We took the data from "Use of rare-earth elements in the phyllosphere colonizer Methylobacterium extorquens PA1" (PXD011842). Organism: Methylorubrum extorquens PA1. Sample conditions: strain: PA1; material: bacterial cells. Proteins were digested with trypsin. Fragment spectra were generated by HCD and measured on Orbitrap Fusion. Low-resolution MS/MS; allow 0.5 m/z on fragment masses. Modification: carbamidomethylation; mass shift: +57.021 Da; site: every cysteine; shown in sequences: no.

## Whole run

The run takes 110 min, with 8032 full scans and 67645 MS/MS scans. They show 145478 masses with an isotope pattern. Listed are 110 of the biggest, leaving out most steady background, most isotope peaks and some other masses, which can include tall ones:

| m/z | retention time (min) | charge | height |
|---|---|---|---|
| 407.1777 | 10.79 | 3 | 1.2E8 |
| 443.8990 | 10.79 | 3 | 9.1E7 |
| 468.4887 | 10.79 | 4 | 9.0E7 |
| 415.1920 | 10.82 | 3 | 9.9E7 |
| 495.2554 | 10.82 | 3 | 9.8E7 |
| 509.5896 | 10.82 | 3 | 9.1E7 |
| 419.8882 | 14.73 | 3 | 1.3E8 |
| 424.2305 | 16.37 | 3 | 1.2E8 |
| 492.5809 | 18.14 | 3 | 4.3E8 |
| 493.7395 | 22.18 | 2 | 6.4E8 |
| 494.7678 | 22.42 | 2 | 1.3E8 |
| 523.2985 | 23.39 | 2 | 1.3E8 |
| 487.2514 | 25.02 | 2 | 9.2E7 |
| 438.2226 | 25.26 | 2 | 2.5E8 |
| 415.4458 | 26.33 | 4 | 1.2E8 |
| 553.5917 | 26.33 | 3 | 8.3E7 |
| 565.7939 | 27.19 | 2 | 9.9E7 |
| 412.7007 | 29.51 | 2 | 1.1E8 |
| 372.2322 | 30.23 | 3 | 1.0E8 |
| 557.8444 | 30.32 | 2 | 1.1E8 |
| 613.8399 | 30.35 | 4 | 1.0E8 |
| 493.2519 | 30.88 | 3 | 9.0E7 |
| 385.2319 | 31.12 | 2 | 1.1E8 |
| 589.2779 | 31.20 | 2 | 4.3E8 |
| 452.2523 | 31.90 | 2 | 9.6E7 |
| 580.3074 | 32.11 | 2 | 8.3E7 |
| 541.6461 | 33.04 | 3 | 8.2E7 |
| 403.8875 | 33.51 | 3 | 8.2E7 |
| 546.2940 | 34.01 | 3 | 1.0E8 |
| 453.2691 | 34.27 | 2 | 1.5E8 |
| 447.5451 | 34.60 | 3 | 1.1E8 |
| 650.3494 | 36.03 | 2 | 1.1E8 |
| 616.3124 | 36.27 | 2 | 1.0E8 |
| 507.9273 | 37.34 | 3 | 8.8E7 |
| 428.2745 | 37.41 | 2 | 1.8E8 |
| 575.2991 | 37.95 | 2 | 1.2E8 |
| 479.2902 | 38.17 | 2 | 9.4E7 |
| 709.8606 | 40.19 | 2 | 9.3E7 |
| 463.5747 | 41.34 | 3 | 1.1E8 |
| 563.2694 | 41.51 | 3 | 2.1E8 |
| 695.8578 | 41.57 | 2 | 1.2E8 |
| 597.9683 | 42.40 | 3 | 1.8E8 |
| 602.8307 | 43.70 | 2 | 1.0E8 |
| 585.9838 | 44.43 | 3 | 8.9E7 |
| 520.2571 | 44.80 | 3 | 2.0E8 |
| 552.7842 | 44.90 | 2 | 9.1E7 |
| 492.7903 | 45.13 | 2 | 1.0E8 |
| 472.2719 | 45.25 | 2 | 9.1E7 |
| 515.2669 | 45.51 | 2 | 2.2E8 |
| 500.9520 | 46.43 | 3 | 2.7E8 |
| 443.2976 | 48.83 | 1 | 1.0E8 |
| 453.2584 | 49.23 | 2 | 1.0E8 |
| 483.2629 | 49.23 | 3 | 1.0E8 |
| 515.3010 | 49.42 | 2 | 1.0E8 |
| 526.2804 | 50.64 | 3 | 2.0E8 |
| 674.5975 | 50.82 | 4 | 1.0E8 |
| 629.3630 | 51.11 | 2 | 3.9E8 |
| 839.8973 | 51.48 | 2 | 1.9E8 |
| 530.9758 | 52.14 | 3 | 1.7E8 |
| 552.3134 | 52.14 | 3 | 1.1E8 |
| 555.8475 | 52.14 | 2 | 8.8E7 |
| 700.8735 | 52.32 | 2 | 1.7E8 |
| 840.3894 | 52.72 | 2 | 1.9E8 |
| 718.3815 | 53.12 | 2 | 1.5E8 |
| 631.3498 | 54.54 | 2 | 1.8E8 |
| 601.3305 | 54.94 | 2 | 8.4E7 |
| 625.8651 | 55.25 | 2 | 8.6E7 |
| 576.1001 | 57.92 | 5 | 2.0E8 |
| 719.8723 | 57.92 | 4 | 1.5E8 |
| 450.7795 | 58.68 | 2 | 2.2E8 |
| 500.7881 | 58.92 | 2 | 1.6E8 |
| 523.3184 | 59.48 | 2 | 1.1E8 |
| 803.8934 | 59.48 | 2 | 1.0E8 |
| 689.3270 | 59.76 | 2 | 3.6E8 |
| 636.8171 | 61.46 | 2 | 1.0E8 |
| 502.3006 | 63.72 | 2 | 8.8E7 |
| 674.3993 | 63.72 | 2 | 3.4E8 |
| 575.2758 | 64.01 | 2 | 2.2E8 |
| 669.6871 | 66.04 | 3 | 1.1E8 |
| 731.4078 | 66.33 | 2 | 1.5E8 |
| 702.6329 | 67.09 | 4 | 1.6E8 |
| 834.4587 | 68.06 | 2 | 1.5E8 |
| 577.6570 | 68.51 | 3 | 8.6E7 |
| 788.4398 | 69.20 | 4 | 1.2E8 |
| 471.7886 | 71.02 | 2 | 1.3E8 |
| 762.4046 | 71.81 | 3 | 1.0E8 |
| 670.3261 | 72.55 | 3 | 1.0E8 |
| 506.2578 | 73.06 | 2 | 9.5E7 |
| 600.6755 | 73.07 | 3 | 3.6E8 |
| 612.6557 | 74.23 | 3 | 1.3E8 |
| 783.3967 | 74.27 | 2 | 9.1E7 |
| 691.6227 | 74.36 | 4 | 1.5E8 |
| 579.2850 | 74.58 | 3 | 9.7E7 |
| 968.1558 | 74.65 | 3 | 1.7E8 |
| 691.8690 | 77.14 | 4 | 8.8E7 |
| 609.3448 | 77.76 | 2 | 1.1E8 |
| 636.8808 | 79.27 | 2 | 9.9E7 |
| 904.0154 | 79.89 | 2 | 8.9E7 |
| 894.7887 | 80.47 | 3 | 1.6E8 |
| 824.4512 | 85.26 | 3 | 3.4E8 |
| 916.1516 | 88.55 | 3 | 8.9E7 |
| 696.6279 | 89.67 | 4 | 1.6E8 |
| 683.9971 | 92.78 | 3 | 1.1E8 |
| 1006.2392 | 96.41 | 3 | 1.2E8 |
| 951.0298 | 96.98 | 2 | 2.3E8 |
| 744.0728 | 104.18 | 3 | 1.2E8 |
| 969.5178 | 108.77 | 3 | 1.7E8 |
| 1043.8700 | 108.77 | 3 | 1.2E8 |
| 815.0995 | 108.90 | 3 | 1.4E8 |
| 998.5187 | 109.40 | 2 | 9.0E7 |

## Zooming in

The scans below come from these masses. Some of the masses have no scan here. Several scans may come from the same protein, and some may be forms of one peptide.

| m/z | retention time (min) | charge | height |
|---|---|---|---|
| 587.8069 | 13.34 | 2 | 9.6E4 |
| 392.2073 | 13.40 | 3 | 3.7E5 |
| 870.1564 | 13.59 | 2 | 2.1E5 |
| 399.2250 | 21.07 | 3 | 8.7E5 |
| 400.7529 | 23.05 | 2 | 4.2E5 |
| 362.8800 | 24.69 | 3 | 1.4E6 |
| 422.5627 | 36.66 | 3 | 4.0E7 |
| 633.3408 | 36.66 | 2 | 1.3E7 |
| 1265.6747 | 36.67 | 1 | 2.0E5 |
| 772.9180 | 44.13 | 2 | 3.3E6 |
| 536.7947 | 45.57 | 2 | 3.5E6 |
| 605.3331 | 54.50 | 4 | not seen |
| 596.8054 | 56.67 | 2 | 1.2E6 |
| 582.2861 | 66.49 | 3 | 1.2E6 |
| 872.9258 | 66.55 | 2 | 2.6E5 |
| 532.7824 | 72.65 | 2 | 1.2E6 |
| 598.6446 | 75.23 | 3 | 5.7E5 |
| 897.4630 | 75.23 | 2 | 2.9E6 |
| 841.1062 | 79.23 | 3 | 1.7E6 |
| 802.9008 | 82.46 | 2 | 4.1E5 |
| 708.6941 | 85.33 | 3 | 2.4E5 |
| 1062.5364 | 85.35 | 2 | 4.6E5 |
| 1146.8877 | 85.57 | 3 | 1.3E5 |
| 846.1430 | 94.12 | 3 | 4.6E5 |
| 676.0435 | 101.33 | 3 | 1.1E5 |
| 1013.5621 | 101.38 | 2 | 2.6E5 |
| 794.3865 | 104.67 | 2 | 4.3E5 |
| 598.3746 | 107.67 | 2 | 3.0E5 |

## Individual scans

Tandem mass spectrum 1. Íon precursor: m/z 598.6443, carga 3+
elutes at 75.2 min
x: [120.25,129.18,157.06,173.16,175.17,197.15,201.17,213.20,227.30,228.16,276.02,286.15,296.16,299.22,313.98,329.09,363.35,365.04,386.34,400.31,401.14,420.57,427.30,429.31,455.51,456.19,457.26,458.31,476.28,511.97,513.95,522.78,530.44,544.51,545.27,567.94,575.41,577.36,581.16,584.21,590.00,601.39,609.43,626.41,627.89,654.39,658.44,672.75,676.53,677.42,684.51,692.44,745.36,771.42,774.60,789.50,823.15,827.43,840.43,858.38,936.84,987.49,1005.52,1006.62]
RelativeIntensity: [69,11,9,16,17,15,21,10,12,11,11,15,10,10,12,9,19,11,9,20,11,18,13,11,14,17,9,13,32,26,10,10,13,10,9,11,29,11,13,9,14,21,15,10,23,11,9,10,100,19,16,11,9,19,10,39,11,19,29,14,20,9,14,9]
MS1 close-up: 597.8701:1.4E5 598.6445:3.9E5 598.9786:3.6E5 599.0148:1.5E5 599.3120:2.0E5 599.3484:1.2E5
Peak assignments:
120.25 imm(F)
129.18 y1-H2O
363.35 y3
427.30 b4
458.31 y4-H2O
476.28 y4
575.41 y5
601.39 b11-H2O^2+
658.44 y6-H2O
676.53 y6
677.42 y6 isotope
684.51 y12^2+
771.42 b7
789.50 y7
858.38 b8
987.49 b9-H2O
1005.52 b9
1006.62 b9 isotope
Rank 1: IPSETQDSFITVLSEK, probability 99%
From: ATPase (BK022_25865, A0A1S1NZU5, Methylorubrum extorquens)

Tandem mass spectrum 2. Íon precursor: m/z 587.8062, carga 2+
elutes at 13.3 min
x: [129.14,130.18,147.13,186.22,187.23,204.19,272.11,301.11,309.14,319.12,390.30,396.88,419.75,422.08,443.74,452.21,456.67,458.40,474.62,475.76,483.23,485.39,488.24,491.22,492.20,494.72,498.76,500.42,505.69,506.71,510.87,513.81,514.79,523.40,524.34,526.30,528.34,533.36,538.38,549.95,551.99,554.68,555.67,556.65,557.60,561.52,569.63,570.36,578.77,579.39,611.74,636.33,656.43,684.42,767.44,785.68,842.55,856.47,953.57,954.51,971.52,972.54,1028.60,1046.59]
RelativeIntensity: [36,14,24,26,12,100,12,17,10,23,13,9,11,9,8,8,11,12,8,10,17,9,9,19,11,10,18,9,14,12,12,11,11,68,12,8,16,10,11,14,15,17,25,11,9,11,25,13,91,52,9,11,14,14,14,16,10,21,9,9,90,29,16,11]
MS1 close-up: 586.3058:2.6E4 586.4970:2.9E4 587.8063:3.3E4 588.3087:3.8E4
Peak assignments:
129.14 y1-H2O
147.13 y1
204.19 y2
319.12 y3
390.30 y4
491.22 y5
500.42 a4
523.40 y10^2+
528.34 b4
578.77 precursor-H2O^2+
656.43 a6
684.42 b6
767.44 b7-H2O
856.47 b8
953.57 b9-H2O
971.52 b9
972.54 b9 isotope
1028.60 b10 or y10-NH3
Rank 1: ELREGVTADGK, probability 99%
From: ATPase (BK022_25865, A0A1S1NZU5, Methylorubrum extorquens)

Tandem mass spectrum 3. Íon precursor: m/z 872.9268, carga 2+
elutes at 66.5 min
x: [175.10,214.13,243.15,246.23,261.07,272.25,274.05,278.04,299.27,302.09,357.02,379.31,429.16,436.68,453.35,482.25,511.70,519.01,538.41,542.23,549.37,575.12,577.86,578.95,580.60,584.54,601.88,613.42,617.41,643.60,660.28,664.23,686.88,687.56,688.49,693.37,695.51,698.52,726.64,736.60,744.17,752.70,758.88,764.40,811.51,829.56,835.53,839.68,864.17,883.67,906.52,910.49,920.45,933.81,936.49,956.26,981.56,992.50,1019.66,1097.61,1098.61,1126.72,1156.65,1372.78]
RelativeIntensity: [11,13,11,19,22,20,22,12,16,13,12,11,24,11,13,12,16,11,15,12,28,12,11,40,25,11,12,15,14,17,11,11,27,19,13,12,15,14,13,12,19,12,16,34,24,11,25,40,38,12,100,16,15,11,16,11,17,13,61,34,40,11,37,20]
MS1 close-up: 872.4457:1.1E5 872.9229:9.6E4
Peak assignments:
175.10 y1
246.23 a2
274.05 b2
578.95 y11^2+
643.60 y12^2+
686.88 y13^2+
693.37 y6
736.60 y14^2+
764.40 y7
811.51 a7
829.56 y15^2+
835.53 y8
839.68 b7
864.17 precursor-H2O^2+
906.52 y9
910.49 b8
981.56 b9
1019.66 y10
1156.65 y11
1372.78 y13
Rank 1: SWVSEHLAAAICGTSR, probability 99%
From: ATPase (BK022_25865, A0A1S1NZU5, Methylorubrum extorquens)

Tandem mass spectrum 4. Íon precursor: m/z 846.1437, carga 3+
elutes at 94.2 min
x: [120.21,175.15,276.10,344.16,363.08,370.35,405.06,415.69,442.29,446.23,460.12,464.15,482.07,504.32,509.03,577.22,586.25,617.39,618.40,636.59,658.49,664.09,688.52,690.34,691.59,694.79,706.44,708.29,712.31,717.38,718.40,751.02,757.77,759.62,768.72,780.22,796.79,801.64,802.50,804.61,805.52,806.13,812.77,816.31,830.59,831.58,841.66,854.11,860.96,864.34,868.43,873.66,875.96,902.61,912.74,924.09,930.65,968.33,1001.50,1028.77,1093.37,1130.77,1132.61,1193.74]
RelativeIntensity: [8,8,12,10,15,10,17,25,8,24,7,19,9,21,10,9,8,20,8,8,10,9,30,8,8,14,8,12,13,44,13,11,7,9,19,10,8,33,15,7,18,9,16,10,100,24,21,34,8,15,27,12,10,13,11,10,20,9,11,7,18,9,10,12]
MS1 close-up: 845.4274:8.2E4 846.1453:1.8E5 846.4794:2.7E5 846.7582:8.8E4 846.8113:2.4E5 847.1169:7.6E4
Peak assignments:
120.21 imm(F)
175.15 y1
276.10 y2 or a2
504.32 y4
617.39 y5
688.52 y6
717.38 b6
718.40 b6 isotope
759.62 b14-H2O^2+
768.72 b14^2+
801.64 y7
802.50 y7 isotope
805.52 y15^2+
830.59 b7
831.58 b7 isotope
854.11 y16^2+
868.43 b16^2+
930.65 y8
1001.50 y9
1130.77 y10
Rank 1: RFNTVVLPPPATIEAEIAIVETR, probability 99%
From: ATPase (BK022_25865, A0A1S1NZU5, Methylorubrum extorquens)

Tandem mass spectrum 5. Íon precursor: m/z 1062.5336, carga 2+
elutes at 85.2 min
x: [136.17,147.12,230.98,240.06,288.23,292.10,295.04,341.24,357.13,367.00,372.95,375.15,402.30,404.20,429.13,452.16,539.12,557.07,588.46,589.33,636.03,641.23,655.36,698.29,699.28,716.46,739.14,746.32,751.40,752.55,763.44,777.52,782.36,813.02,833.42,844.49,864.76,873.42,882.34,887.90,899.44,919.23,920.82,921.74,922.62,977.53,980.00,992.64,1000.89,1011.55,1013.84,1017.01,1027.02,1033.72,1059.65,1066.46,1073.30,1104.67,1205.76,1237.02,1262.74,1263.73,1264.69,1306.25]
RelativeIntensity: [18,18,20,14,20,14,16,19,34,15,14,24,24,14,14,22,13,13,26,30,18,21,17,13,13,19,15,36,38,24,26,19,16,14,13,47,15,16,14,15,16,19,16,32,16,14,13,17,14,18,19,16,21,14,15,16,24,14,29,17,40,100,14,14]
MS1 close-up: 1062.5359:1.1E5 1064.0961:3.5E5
Peak assignments:
136.17 imm(Y)
147.12 y1
230.98 b2
288.23 b3
357.13 b4-H2O
375.15 b4
402.30 y4
588.46 y6
739.14 y15^2+
751.40 y7
763.44 b7
844.49 b8-H2O
864.76 y8
919.23 b9 or y18^2+
921.74 y9
922.62 y9 isotope
1205.76 y12
1262.74 y13
Rank 1: TEGSLCDVGGNIGIYSVLAAK, probability 99%
From: FkbM family methyltransferase (BK022_23025, A0A1S1P0W4, Methylorubrum extorquens)

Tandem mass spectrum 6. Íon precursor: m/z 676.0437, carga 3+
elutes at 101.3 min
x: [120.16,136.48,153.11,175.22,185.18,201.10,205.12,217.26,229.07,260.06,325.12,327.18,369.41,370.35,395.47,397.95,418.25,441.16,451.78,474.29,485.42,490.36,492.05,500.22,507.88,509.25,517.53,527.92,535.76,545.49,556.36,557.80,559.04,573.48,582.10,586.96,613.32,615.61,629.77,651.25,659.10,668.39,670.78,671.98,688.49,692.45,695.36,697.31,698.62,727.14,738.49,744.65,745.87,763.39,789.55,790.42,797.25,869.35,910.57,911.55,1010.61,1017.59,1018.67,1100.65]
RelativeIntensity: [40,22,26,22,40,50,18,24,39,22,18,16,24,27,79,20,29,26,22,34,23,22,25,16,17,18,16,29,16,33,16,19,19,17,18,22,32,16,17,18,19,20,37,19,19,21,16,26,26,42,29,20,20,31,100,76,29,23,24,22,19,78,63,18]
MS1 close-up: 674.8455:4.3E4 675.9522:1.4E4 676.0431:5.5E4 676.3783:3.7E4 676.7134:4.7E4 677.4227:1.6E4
Peak assignments:
120.16 imm(F)
175.22 y1
185.18 b2
369.41 b4 or y3-H2O
370.35 y3-NH3
395.47 y7^2+
474.29 y4
545.49 y5
659.10 b14-H2O^2+
692.45 y6
697.31 b8
789.55 y7
910.57 b10
1017.59 y9
1018.67 y9 isotope
Rank 1: LALAAGEAVNVPMPFASVLR, probability 99%
From: Putative NAD-binding dehydrogenase, putative 2-hydroxy-3-oxopropionate reductase (TK0001_2611, A0A2N9APH7, Methylorubrum extorquens)

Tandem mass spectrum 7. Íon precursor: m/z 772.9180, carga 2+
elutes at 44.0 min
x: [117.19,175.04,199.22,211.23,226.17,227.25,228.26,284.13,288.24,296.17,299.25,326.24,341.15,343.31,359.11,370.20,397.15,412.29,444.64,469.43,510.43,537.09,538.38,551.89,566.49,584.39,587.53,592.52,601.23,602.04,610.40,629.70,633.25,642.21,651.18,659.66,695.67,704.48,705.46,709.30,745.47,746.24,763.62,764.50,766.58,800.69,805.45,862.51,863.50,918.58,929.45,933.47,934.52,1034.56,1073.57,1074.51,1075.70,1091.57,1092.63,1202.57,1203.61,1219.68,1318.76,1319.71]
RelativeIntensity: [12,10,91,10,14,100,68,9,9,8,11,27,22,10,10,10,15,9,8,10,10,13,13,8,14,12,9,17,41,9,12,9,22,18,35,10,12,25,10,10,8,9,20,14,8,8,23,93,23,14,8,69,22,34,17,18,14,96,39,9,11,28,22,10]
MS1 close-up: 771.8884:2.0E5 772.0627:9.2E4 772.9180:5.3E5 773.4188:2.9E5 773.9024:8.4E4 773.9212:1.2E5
Peak assignments:
175.04 y1
199.22 a2
227.25 b2
288.24 y2
326.24 b3
584.39 a6
610.40 y12^2+
704.48 y6
705.46 y6 isotope
805.45 y7
862.51 y8
863.50 y8 isotope
933.47 y9
934.52 y9 isotope
1034.56 y10
1073.57 y11-H2O
1074.51 y11-NH3
1075.70 y11-NH3 isotope
1091.57 y11
1092.63 y11 isotope
1219.68 y12
1318.76 y13
1319.71 y13 isotope
Rank 1: LIVQGTAGTSEEAIR, probability 99%
From: ATPase (BK022_25865, A0A1S1NZU5, Methylorubrum extorquens)

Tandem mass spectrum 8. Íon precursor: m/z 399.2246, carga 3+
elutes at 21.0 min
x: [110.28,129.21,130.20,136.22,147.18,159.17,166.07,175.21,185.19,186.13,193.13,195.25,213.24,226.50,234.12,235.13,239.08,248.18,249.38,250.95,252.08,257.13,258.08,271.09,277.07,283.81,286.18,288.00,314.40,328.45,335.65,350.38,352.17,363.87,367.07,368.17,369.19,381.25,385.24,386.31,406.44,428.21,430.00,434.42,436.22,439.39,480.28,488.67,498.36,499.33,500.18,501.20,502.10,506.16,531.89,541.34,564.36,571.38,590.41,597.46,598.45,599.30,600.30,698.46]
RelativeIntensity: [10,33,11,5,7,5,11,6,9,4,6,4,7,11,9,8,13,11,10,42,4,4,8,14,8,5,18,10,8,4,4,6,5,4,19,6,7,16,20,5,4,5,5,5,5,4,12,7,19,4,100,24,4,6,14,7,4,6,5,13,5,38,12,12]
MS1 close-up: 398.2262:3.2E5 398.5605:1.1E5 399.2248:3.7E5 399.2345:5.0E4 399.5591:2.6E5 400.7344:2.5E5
Peak assignments:
129.21 y1-H2O
147.18 y1
248.18 y2
250.95 b4^2+
271.09 b2-NH3
385.24 y3 or b3
480.28 y4-H2O
498.36 y4
499.33 y4 isotope
500.18 b4
501.20 b4 isotope
597.46 y5
598.45 y5 isotope
599.30 b5
600.30 b5 isotope
698.46 b6
Rank 1: MRPDVVIHTK, probability 99%
From: FkbM family methyltransferase (BK022_23025, A0A1S1P0W4, Methylorubrum extorquens)

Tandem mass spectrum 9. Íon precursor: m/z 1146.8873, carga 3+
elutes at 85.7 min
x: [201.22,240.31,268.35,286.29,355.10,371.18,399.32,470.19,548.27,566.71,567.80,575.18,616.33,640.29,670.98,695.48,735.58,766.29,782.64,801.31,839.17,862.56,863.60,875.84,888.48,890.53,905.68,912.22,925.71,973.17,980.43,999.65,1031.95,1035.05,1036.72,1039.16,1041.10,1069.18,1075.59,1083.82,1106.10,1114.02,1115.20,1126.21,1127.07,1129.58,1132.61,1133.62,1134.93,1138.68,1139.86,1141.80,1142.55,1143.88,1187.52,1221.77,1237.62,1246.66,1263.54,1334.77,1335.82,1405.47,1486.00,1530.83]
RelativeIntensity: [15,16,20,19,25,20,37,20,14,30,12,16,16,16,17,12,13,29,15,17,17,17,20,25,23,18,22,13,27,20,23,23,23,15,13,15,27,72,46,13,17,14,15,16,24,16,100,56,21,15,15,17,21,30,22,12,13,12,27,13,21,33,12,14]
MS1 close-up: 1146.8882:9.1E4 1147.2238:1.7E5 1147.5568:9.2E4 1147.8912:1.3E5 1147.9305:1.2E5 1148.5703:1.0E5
Peak assignments:
201.22 a2
286.29 b3
399.32 b4
470.19 b5
616.33 y5-H2O
801.31 y16^2+
1114.02 y32^3+
1132.61 y11
1133.62 y11 isotope
1141.80 b11
1246.66 y12-NH3
1263.54 y12
1334.77 y13
1405.47 y27^2+
1530.83 y15
Rank 1: VEGLACPPAFVTHESEIAPVAMPGTDGAWATTR, probability 90%
From: (S)-ureidoglycine aminohydrolase (KEC54_09920, A0AAX3WK55, Methylorubrum extorquens)

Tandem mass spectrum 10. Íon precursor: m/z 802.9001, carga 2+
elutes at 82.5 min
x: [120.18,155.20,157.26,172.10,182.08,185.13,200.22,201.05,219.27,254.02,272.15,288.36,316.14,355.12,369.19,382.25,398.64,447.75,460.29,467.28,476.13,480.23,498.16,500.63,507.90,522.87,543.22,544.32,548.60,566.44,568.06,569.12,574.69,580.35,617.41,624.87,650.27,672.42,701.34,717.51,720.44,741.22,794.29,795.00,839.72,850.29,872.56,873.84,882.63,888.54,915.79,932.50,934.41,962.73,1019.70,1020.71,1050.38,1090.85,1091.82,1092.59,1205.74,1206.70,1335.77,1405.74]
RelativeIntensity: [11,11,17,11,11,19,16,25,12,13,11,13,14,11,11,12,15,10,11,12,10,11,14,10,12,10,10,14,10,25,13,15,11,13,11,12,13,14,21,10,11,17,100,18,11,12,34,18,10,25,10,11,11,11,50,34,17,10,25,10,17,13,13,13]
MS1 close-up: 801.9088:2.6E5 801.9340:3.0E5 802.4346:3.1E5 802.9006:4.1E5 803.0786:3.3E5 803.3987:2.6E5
Peak assignments:
120.18 imm(F)
157.26 y1-H2O
200.22 b2
288.36 y2
382.25 b4-H2O
672.42 y6
794.29 precursor-H2O^2+
872.56 y8
1019.70 y9
1020.71 y9 isotope
1205.74 y11
1206.70 y11 isotope
1405.74 y13
Rank 1: QAAEDAFAEEIAALR, probability 99%
From: ATPase (BK022_25865, A0A1S1NZU5, Methylorubrum extorquens)

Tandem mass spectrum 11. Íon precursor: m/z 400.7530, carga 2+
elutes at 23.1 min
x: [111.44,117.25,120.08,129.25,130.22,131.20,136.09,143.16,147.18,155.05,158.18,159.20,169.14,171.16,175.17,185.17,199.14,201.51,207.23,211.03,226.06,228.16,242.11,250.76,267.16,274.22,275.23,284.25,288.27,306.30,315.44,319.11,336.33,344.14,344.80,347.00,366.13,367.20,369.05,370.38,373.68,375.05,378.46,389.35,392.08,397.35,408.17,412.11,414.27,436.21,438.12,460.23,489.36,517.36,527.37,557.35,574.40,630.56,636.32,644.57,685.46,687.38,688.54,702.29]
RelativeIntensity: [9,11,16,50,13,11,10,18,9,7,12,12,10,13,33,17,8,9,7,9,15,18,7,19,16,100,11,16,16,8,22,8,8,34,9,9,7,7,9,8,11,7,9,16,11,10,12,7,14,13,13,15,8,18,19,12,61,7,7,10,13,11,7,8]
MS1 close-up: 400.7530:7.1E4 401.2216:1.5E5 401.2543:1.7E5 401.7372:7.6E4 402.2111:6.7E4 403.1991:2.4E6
Peak assignments:
143.16 a2
158.18 y1-NH3
171.16 b2
175.17 y1
274.22 y2
284.25 b3
344.14 y6^2+
389.35 y3
392.08 precursor-H2O^2+
517.36 y4
527.37 b5
630.56 y5
687.38 y6
Rank 1: LGLKDVR, probability 99%
From: Putative NAD-binding dehydrogenase, putative 2-hydroxy-3-oxopropionate reductase (TK0001_2611, A0A2N9APH7, Methylorubrum extorquens)

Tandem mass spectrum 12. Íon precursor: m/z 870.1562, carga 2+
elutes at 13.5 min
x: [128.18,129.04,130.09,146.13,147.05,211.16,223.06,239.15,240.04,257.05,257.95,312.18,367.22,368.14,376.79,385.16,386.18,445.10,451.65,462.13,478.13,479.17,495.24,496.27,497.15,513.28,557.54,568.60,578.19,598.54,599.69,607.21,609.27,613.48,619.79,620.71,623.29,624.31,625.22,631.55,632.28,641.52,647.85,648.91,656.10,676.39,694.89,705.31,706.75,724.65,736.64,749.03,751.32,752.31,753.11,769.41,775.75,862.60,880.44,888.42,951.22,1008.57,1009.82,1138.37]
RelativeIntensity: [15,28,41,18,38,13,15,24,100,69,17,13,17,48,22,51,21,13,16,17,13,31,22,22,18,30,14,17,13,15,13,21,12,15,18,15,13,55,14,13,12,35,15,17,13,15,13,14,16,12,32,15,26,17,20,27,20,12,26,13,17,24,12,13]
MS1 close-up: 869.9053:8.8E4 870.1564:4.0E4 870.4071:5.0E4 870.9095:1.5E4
Peak assignments: no ion series assigned
Rank 1: unidentified

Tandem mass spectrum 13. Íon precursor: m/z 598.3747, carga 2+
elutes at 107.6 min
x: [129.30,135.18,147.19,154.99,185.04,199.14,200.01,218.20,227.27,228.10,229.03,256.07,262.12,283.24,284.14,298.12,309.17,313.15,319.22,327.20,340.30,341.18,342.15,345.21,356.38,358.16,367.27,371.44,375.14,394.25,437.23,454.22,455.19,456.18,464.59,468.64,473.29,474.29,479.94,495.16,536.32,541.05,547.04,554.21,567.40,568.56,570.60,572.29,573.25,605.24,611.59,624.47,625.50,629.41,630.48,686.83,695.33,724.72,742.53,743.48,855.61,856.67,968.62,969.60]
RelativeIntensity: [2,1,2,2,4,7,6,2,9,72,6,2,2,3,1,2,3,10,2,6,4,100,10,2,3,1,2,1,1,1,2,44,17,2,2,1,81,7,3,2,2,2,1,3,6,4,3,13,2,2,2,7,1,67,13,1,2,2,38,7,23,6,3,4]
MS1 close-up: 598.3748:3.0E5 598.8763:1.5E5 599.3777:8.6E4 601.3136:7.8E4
Peak assignments:
218.20 y2
228.10 b2
313.15 a3
319.22 y3
341.18 b3
454.22 b4
455.19 b4 isotope
473.29 y5
474.29 y5 isotope
567.40 b5
572.29 y6
573.25 y6 isotope
624.47 b6
625.50 b6 isotope
629.41 y7
630.48 y7 isotope
742.53 y8
743.48 y8 isotope
855.61 y9
856.67 y9 isotope
968.62 y10
Rank 1: [Carbamyl]-ALLLLGVPGTAK, probability 90%
From: ATPase (BK022_25865, A0A1S1NZU5, Methylorubrum extorquens)

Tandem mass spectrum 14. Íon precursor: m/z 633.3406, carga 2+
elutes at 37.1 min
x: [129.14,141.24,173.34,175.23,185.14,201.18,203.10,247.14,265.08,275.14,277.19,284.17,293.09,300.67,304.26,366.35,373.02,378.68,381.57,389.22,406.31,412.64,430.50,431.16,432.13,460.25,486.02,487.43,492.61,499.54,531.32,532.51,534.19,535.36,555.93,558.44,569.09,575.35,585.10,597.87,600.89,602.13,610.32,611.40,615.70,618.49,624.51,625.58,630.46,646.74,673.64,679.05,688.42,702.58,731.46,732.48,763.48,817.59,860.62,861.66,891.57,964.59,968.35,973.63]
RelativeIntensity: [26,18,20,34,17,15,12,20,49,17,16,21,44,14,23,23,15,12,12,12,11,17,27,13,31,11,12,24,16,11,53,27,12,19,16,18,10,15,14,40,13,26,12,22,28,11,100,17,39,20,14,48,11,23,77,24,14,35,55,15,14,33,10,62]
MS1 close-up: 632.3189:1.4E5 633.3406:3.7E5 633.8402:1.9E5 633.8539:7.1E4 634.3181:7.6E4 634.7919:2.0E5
Peak assignments:
175.23 y1
265.08 a2
275.14 b2-H2O
293.09 b2
304.26 y2
366.35 y6^2+
406.31 b3
432.13 y3
487.43 y8^2+
531.32 y4
535.36 b4
569.09 y9^2+
624.51 precursor-H2O^2+
630.46 y5
731.46 y6
732.48 y6 isotope
860.62 y7
861.66 y7 isotope
973.63 y8
Rank 1: EYLETVVKER, probability 99%
From: ATPase (BK022_25865, A0A1S1NZU5, Methylorubrum extorquens)

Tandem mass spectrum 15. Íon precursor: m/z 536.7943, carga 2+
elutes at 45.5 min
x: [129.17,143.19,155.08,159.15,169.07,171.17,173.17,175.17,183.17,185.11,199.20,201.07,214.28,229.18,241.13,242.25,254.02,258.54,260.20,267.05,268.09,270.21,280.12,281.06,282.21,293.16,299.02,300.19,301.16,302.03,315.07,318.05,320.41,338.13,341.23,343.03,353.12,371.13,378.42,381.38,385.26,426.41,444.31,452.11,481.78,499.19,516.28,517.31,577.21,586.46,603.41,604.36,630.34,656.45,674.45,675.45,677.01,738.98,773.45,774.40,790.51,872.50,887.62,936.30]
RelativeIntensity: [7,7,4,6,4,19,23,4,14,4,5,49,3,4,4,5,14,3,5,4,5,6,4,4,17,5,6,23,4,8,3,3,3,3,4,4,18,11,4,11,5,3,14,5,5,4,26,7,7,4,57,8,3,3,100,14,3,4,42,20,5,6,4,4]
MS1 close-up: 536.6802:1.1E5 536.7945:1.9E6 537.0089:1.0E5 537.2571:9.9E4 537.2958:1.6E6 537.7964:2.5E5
Peak assignments:
173.17 a2
175.17 y1
183.17 b2-H2O
201.07 b2
282.21 b3-H2O
300.19 b3
371.13 a4
516.28 y4
517.31 y4 isotope
603.41 y5
604.36 y5 isotope
656.45 y6-H2O
674.45 y6
675.45 y6 isotope
773.45 y7
774.40 y7 isotope
872.50 y8
Rank 1: EAVVASPIMR, probability 99%
From: ATPase (BK022_25865, A0A1S1NZU5, Methylorubrum extorquens)

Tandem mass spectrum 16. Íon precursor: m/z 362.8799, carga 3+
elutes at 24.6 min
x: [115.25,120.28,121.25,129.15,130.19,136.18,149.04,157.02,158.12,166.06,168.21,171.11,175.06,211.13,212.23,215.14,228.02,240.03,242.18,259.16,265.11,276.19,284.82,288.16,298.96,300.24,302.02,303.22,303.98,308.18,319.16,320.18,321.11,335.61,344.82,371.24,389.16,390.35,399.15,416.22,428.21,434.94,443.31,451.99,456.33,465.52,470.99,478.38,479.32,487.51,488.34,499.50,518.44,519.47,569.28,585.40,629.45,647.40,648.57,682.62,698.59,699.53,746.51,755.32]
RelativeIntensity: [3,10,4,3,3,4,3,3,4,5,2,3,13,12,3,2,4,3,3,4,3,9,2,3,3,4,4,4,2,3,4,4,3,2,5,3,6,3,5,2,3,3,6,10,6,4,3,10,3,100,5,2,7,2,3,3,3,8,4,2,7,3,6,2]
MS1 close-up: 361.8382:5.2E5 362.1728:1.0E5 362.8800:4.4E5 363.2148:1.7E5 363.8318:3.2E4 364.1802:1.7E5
Peak assignments:
175.06 y1
276.19 y2
451.99 y7^2+
478.38 y8-H2O^2+
487.51 y8^2+
518.44 y4
519.47 y4 isotope
647.40 y5
648.57 y5 isotope
746.51 y6
Rank 1: IARVEELTR, probability 99%
From: ATPase (BK022_25865, A0A1S1NZU5, Methylorubrum extorquens)

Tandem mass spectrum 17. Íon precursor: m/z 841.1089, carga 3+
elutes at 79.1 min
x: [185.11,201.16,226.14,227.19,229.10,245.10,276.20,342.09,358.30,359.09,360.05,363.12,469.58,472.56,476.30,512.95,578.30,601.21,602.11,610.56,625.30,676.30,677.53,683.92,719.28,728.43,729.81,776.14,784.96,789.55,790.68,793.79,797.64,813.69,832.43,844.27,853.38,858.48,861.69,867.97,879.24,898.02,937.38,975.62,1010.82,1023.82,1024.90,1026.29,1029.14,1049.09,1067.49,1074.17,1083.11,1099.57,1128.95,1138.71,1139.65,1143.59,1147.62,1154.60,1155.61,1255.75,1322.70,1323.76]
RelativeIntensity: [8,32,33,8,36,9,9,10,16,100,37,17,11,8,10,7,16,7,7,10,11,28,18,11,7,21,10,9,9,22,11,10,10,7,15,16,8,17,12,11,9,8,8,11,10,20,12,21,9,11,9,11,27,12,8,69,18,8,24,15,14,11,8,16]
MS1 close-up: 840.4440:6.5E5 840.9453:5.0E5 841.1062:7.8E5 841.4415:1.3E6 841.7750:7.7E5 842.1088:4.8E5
Against scan 1, this peptide measures about 727.39 Da heavier. Shared peaks include that scan's y3, y4, y6 and y7. Moved by the same mass: that scan's b4 to 1154.60 (b10 here).
Peak assignments:
201.16 a2
229.10 b2
276.20 y2
358.30 b3
363.12 y3
476.30 y4
676.30 y6
728.43 b6
789.55 y7
790.68 y7 isotope
793.79 b14^2+
975.62 y17^2+
1023.82 b18^2+ or y9
1026.29 y18^2+
1138.71 y10
1139.65 y10 isotope
1154.60 b10
1155.61 b10 isotope
1255.75 b11
Rank 1: VEELTRIPSETQDSFITVLSEK, probability 99%
From: ATPase (BK022_25865, A0A1S1NZU5, Methylorubrum extorquens)

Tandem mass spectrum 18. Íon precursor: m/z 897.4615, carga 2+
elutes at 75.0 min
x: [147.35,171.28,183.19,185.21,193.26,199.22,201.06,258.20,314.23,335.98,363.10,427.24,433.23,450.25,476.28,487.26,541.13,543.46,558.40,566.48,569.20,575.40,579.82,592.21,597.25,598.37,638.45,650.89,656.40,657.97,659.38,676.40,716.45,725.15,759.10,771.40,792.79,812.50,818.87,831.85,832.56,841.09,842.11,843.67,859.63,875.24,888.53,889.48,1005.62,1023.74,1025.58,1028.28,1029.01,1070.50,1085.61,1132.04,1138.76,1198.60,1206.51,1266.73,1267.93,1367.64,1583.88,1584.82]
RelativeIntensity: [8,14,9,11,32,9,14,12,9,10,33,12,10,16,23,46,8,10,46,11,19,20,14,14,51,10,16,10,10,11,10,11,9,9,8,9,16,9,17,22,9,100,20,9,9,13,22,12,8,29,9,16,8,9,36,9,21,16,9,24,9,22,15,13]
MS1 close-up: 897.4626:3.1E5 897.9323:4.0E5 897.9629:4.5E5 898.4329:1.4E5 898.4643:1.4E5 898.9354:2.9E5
Same neutral mass as scan 1, at another charge and at about the same time. The peaks in common include scan 1's b4, b7, y3, y4, y5 and y6.
Peak assignments:
147.35 y1
183.19 a2
193.26 b2-H2O
258.20 y2-H2O
363.10 y3
427.24 b4
476.28 y4
558.40 y5-NH3
575.40 y5
638.45 b6-H2O
656.40 b6
659.38 y6-NH3
676.40 y6
771.40 b7
792.79 y14^2+
841.09 y15^2+
888.53 precursor-H2O^2+
1023.74 y9
1138.76 y10
1266.73 y11
1267.93 y11 isotope
1367.64 y12
1583.88 y14
1584.82 y14 isotope
Rank 1: IPSETQDSFITVLSEK, probability 99%
From: ATPase (BK022_25865, A0A1S1NZU5, Methylorubrum extorquens)

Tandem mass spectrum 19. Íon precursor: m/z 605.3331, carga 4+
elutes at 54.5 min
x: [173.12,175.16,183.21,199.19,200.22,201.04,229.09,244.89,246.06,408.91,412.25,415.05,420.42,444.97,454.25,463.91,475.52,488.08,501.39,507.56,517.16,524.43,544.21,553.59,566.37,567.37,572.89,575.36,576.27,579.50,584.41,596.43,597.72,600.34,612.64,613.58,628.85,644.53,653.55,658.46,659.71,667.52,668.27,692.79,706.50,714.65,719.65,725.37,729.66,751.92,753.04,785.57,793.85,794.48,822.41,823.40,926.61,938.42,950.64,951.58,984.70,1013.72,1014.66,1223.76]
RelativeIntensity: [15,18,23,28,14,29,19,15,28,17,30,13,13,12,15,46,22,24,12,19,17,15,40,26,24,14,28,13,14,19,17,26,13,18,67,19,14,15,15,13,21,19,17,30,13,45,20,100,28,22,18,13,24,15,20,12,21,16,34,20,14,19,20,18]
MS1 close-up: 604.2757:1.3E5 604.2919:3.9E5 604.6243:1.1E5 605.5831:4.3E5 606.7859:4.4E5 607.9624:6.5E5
Peak assignments:
175.16 y1
229.09 b2-NH3
246.06 b2
408.91 y10^3+
463.91 y7^2+
507.56 y8^2+
579.50 y4
612.64 y10^2+
692.79 y18^3+ or y5
725.37 y19^3+
926.61 y7
984.70 b18^2+
1013.72 y8
1223.76 y10
Rank 1: MNPTVRPTVAQPLSPHLQIYR, probability 99%
From: Succinate dehydrogenase cytochrome b556 subunit (sdhC, Q84FZ5, Methylorubrum extorquens)

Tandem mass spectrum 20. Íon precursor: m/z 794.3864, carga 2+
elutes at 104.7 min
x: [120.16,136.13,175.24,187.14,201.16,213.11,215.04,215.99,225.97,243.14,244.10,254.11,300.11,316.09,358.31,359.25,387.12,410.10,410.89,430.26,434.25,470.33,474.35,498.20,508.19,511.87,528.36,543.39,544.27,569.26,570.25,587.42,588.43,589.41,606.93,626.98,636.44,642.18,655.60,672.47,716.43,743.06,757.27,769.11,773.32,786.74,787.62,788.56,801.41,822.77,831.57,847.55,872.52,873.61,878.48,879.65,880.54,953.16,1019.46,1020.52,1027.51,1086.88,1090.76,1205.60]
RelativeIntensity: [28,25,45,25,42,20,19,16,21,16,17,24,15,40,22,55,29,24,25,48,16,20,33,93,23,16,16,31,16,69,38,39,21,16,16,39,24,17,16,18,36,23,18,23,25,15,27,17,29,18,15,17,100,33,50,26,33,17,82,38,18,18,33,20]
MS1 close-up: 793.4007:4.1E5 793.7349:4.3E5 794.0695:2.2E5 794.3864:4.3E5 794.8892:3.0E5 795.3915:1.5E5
Relative to scan 10, the neutral mass is about 17.03 Da lighter. The peaks in common include scan 10's y6, y8, y9 and y11.
Peak assignments:
120.16 imm(F)
175.24 y1
225.97 a3
254.11 b3
359.25 y3
430.26 y4
470.33 a5
498.20 b5
543.39 y5
569.26 b6
672.47 y6
716.43 b7
801.41 y7
872.52 y8
873.61 y8 isotope
1019.46 y9
1020.52 y9 isotope
1027.51 b10-H2O
1090.76 y10
1205.60 y11
Rank 1: [Gln->pyro-Glu]-QAAEDAFAEEIAALR, probability 99%
From: ATPase (BK022_25865, A0A1S1NZU5, Methylorubrum extorquens)

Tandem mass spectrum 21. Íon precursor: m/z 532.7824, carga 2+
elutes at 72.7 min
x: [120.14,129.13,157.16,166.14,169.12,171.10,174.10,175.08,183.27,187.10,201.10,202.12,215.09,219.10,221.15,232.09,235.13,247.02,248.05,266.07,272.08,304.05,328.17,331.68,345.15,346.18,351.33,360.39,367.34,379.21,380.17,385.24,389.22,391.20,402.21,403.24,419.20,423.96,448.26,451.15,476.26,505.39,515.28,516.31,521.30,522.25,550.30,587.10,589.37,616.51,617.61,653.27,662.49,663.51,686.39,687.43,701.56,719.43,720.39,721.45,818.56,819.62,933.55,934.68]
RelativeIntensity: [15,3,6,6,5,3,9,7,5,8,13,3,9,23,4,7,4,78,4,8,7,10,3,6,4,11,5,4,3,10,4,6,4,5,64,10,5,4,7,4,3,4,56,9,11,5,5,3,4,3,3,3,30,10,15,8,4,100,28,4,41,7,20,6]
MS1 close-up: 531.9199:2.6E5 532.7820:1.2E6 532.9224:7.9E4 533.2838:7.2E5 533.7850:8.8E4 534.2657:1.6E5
Peak assignments:
120.14 imm(F)
157.16 y1-H2O
215.09 y2-NH3
219.10 a2
232.09 y2
247.02 b2
328.17 b3-H2O
345.15 y3
346.18 b3
360.39 y7^2+
402.21 y4
403.24 b4
515.28 y5
516.31 y5 isotope
550.30 b5
662.49 y6
663.51 y6 isotope
719.43 y7
720.39 b7
721.45 b7 isotope
818.56 y8
819.62 y8 isotope
933.55 y9
934.68 y9 isotope
Rank 1: MDVGFIGLGR, probability 99%
From: Putative NAD-binding dehydrogenase, putative 2-hydroxy-3-oxopropionate reductase (TK0001_2611, A0A2N9APH7, Methylorubrum extorquens)

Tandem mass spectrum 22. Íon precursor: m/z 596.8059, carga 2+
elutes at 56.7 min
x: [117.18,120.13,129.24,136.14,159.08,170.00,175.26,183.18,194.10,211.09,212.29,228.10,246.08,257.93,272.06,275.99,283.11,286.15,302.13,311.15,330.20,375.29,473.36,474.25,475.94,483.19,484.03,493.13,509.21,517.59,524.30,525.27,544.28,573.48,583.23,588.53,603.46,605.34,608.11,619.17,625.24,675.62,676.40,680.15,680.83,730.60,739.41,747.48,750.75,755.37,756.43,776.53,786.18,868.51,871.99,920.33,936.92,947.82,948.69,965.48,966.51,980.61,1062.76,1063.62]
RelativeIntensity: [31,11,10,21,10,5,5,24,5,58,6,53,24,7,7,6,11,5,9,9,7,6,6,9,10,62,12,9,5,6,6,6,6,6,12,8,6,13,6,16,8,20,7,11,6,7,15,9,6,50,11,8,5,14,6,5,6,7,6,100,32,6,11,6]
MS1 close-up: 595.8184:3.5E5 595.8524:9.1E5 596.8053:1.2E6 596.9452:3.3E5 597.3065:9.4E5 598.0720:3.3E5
Peak assignments:
120.13 imm(F)
129.24 y1-H2O
211.09 b2-NH3
228.10 b2
474.25 y9-H2O^2+
483.19 y9^2+
493.13 y5
755.37 y7
756.43 y7 isotope
868.51 y8
965.48 y9
966.51 y9 isotope
Rank 1: VQPLFDAMGSK, probability 99%
From: Putative NAD-binding dehydrogenase, putative 2-hydroxy-3-oxopropionate reductase (TK0001_2611, A0A2N9APH7, Methylorubrum extorquens)

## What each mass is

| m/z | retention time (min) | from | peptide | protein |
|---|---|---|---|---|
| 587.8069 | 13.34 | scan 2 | ELREGVTADGK | ATPase (A0A1S1NZU5) |
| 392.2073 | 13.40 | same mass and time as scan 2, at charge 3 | ELREGVTADGK | ATPase (A0A1S1NZU5) |
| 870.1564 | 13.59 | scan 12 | unlabelled | - |
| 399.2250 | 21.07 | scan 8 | MRPDVVIHTK | FkbM family methyltransferase (A0A1S1P0W4) |
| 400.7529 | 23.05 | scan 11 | LGLKDVR | Putative NAD-binding dehydrogenase, putative 2-hydroxy-3-oxopropionate reductase (A0A2N9APH7) |
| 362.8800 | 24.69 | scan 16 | IARVEELTR | ATPase (A0A1S1NZU5) |
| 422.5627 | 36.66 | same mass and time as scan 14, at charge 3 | EYLETVVKER | ATPase (A0A1S1NZU5) |
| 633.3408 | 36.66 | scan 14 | EYLETVVKER | ATPase (A0A1S1NZU5) |
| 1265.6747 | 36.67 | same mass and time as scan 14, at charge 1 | EYLETVVKER | ATPase (A0A1S1NZU5) |
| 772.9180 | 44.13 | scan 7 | LIVQGTAGTSEEAIR | ATPase (A0A1S1NZU5) |
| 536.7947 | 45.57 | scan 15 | EAVVASPIMR | ATPase (A0A1S1NZU5) |
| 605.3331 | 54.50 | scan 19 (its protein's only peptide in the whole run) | MNPTVRPTVAQPLSPHLQIYR | sdhC (rests on one peptide) |
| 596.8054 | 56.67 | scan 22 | VQPLFDAMGSK | Putative NAD-binding dehydrogenase, putative 2-hydroxy-3-oxopropionate reductase (A0A2N9APH7) |
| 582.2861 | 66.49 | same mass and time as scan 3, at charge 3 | SWVSEHLAAAICGTSR | ATPase (A0A1S1NZU5) |
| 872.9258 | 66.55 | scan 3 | SWVSEHLAAAICGTSR | ATPase (A0A1S1NZU5) |
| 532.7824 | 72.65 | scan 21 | MDVGFIGLGR | Putative NAD-binding dehydrogenase, putative 2-hydroxy-3-oxopropionate reductase (A0A2N9APH7) |
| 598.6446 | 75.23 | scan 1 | IPSETQDSFITVLSEK | ATPase (A0A1S1NZU5) |
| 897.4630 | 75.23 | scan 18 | IPSETQDSFITVLSEK | ATPase (A0A1S1NZU5) |
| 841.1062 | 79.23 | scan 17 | VEELTRIPSETQDSFITVLSEK | ATPase (A0A1S1NZU5) |
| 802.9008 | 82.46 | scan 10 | QAAEDAFAEEIAALR | ATPase (A0A1S1NZU5) |
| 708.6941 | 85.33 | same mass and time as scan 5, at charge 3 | TEGSLCDVGGNIGIYSVLAAK | FkbM family methyltransferase (A0A1S1P0W4) |
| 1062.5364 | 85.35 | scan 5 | TEGSLCDVGGNIGIYSVLAAK | FkbM family methyltransferase (A0A1S1P0W4) |
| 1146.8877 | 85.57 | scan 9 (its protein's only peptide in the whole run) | VEGLACPPAFVTHESEIAPVAMPGTDGAWATTR | (S)-ureidoglycine aminohydrolase (A0AAX3WK55) (rests on one peptide) |
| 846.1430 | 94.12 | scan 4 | RFNTVVLPPPATIEAEIAIVETR | ATPase (A0A1S1NZU5) |
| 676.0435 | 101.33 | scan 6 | LALAAGEAVNVPMPFASVLR | Putative NAD-binding dehydrogenase, putative 2-hydroxy-3-oxopropionate reductase (A0A2N9APH7) |
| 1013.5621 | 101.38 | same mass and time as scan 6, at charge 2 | LALAAGEAVNVPMPFASVLR | Putative NAD-binding dehydrogenase, putative 2-hydroxy-3-oxopropionate reductase (A0A2N9APH7) |
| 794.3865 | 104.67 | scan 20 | [Gln->pyro-Glu]-QAAEDAFAEEIAALR | ATPase (A0A1S1NZU5) |
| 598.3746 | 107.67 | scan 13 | [Carbamyl]-ALLLLGVPGTAK | ATPase (A0A1S1NZU5) |

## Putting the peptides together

- Scans 1, 2, 3, 4, 7, 10, 13, 14, 15, 16, 17, 18 and 20: 11 peptides of ATPase (BK022_25865, A0A1S1NZU5, Methylorubrum extorquens). These scans cover residues 14-28, 84-126, 142-151, 158-182, 222-244, 273-283 and 343-352 of its 366 residues.
- Scans 5 and 8: 2 peptides of FkbM family methyltransferase (BK022_23025, A0A1S1P0W4, Methylorubrum extorquens). These scans cover residues 60-80 and 230-239 of its 275 residues.
- Scans 6, 11, 21 and 22: 4 peptides of Putative NAD-binding dehydrogenase, putative 2-hydroxy-3-oxopropionate reductase (TK0001_2611, A0A2N9APH7, Methylorubrum extorquens). These scans cover residues 1-10, 142-152 and 233-259 of its 288 residues.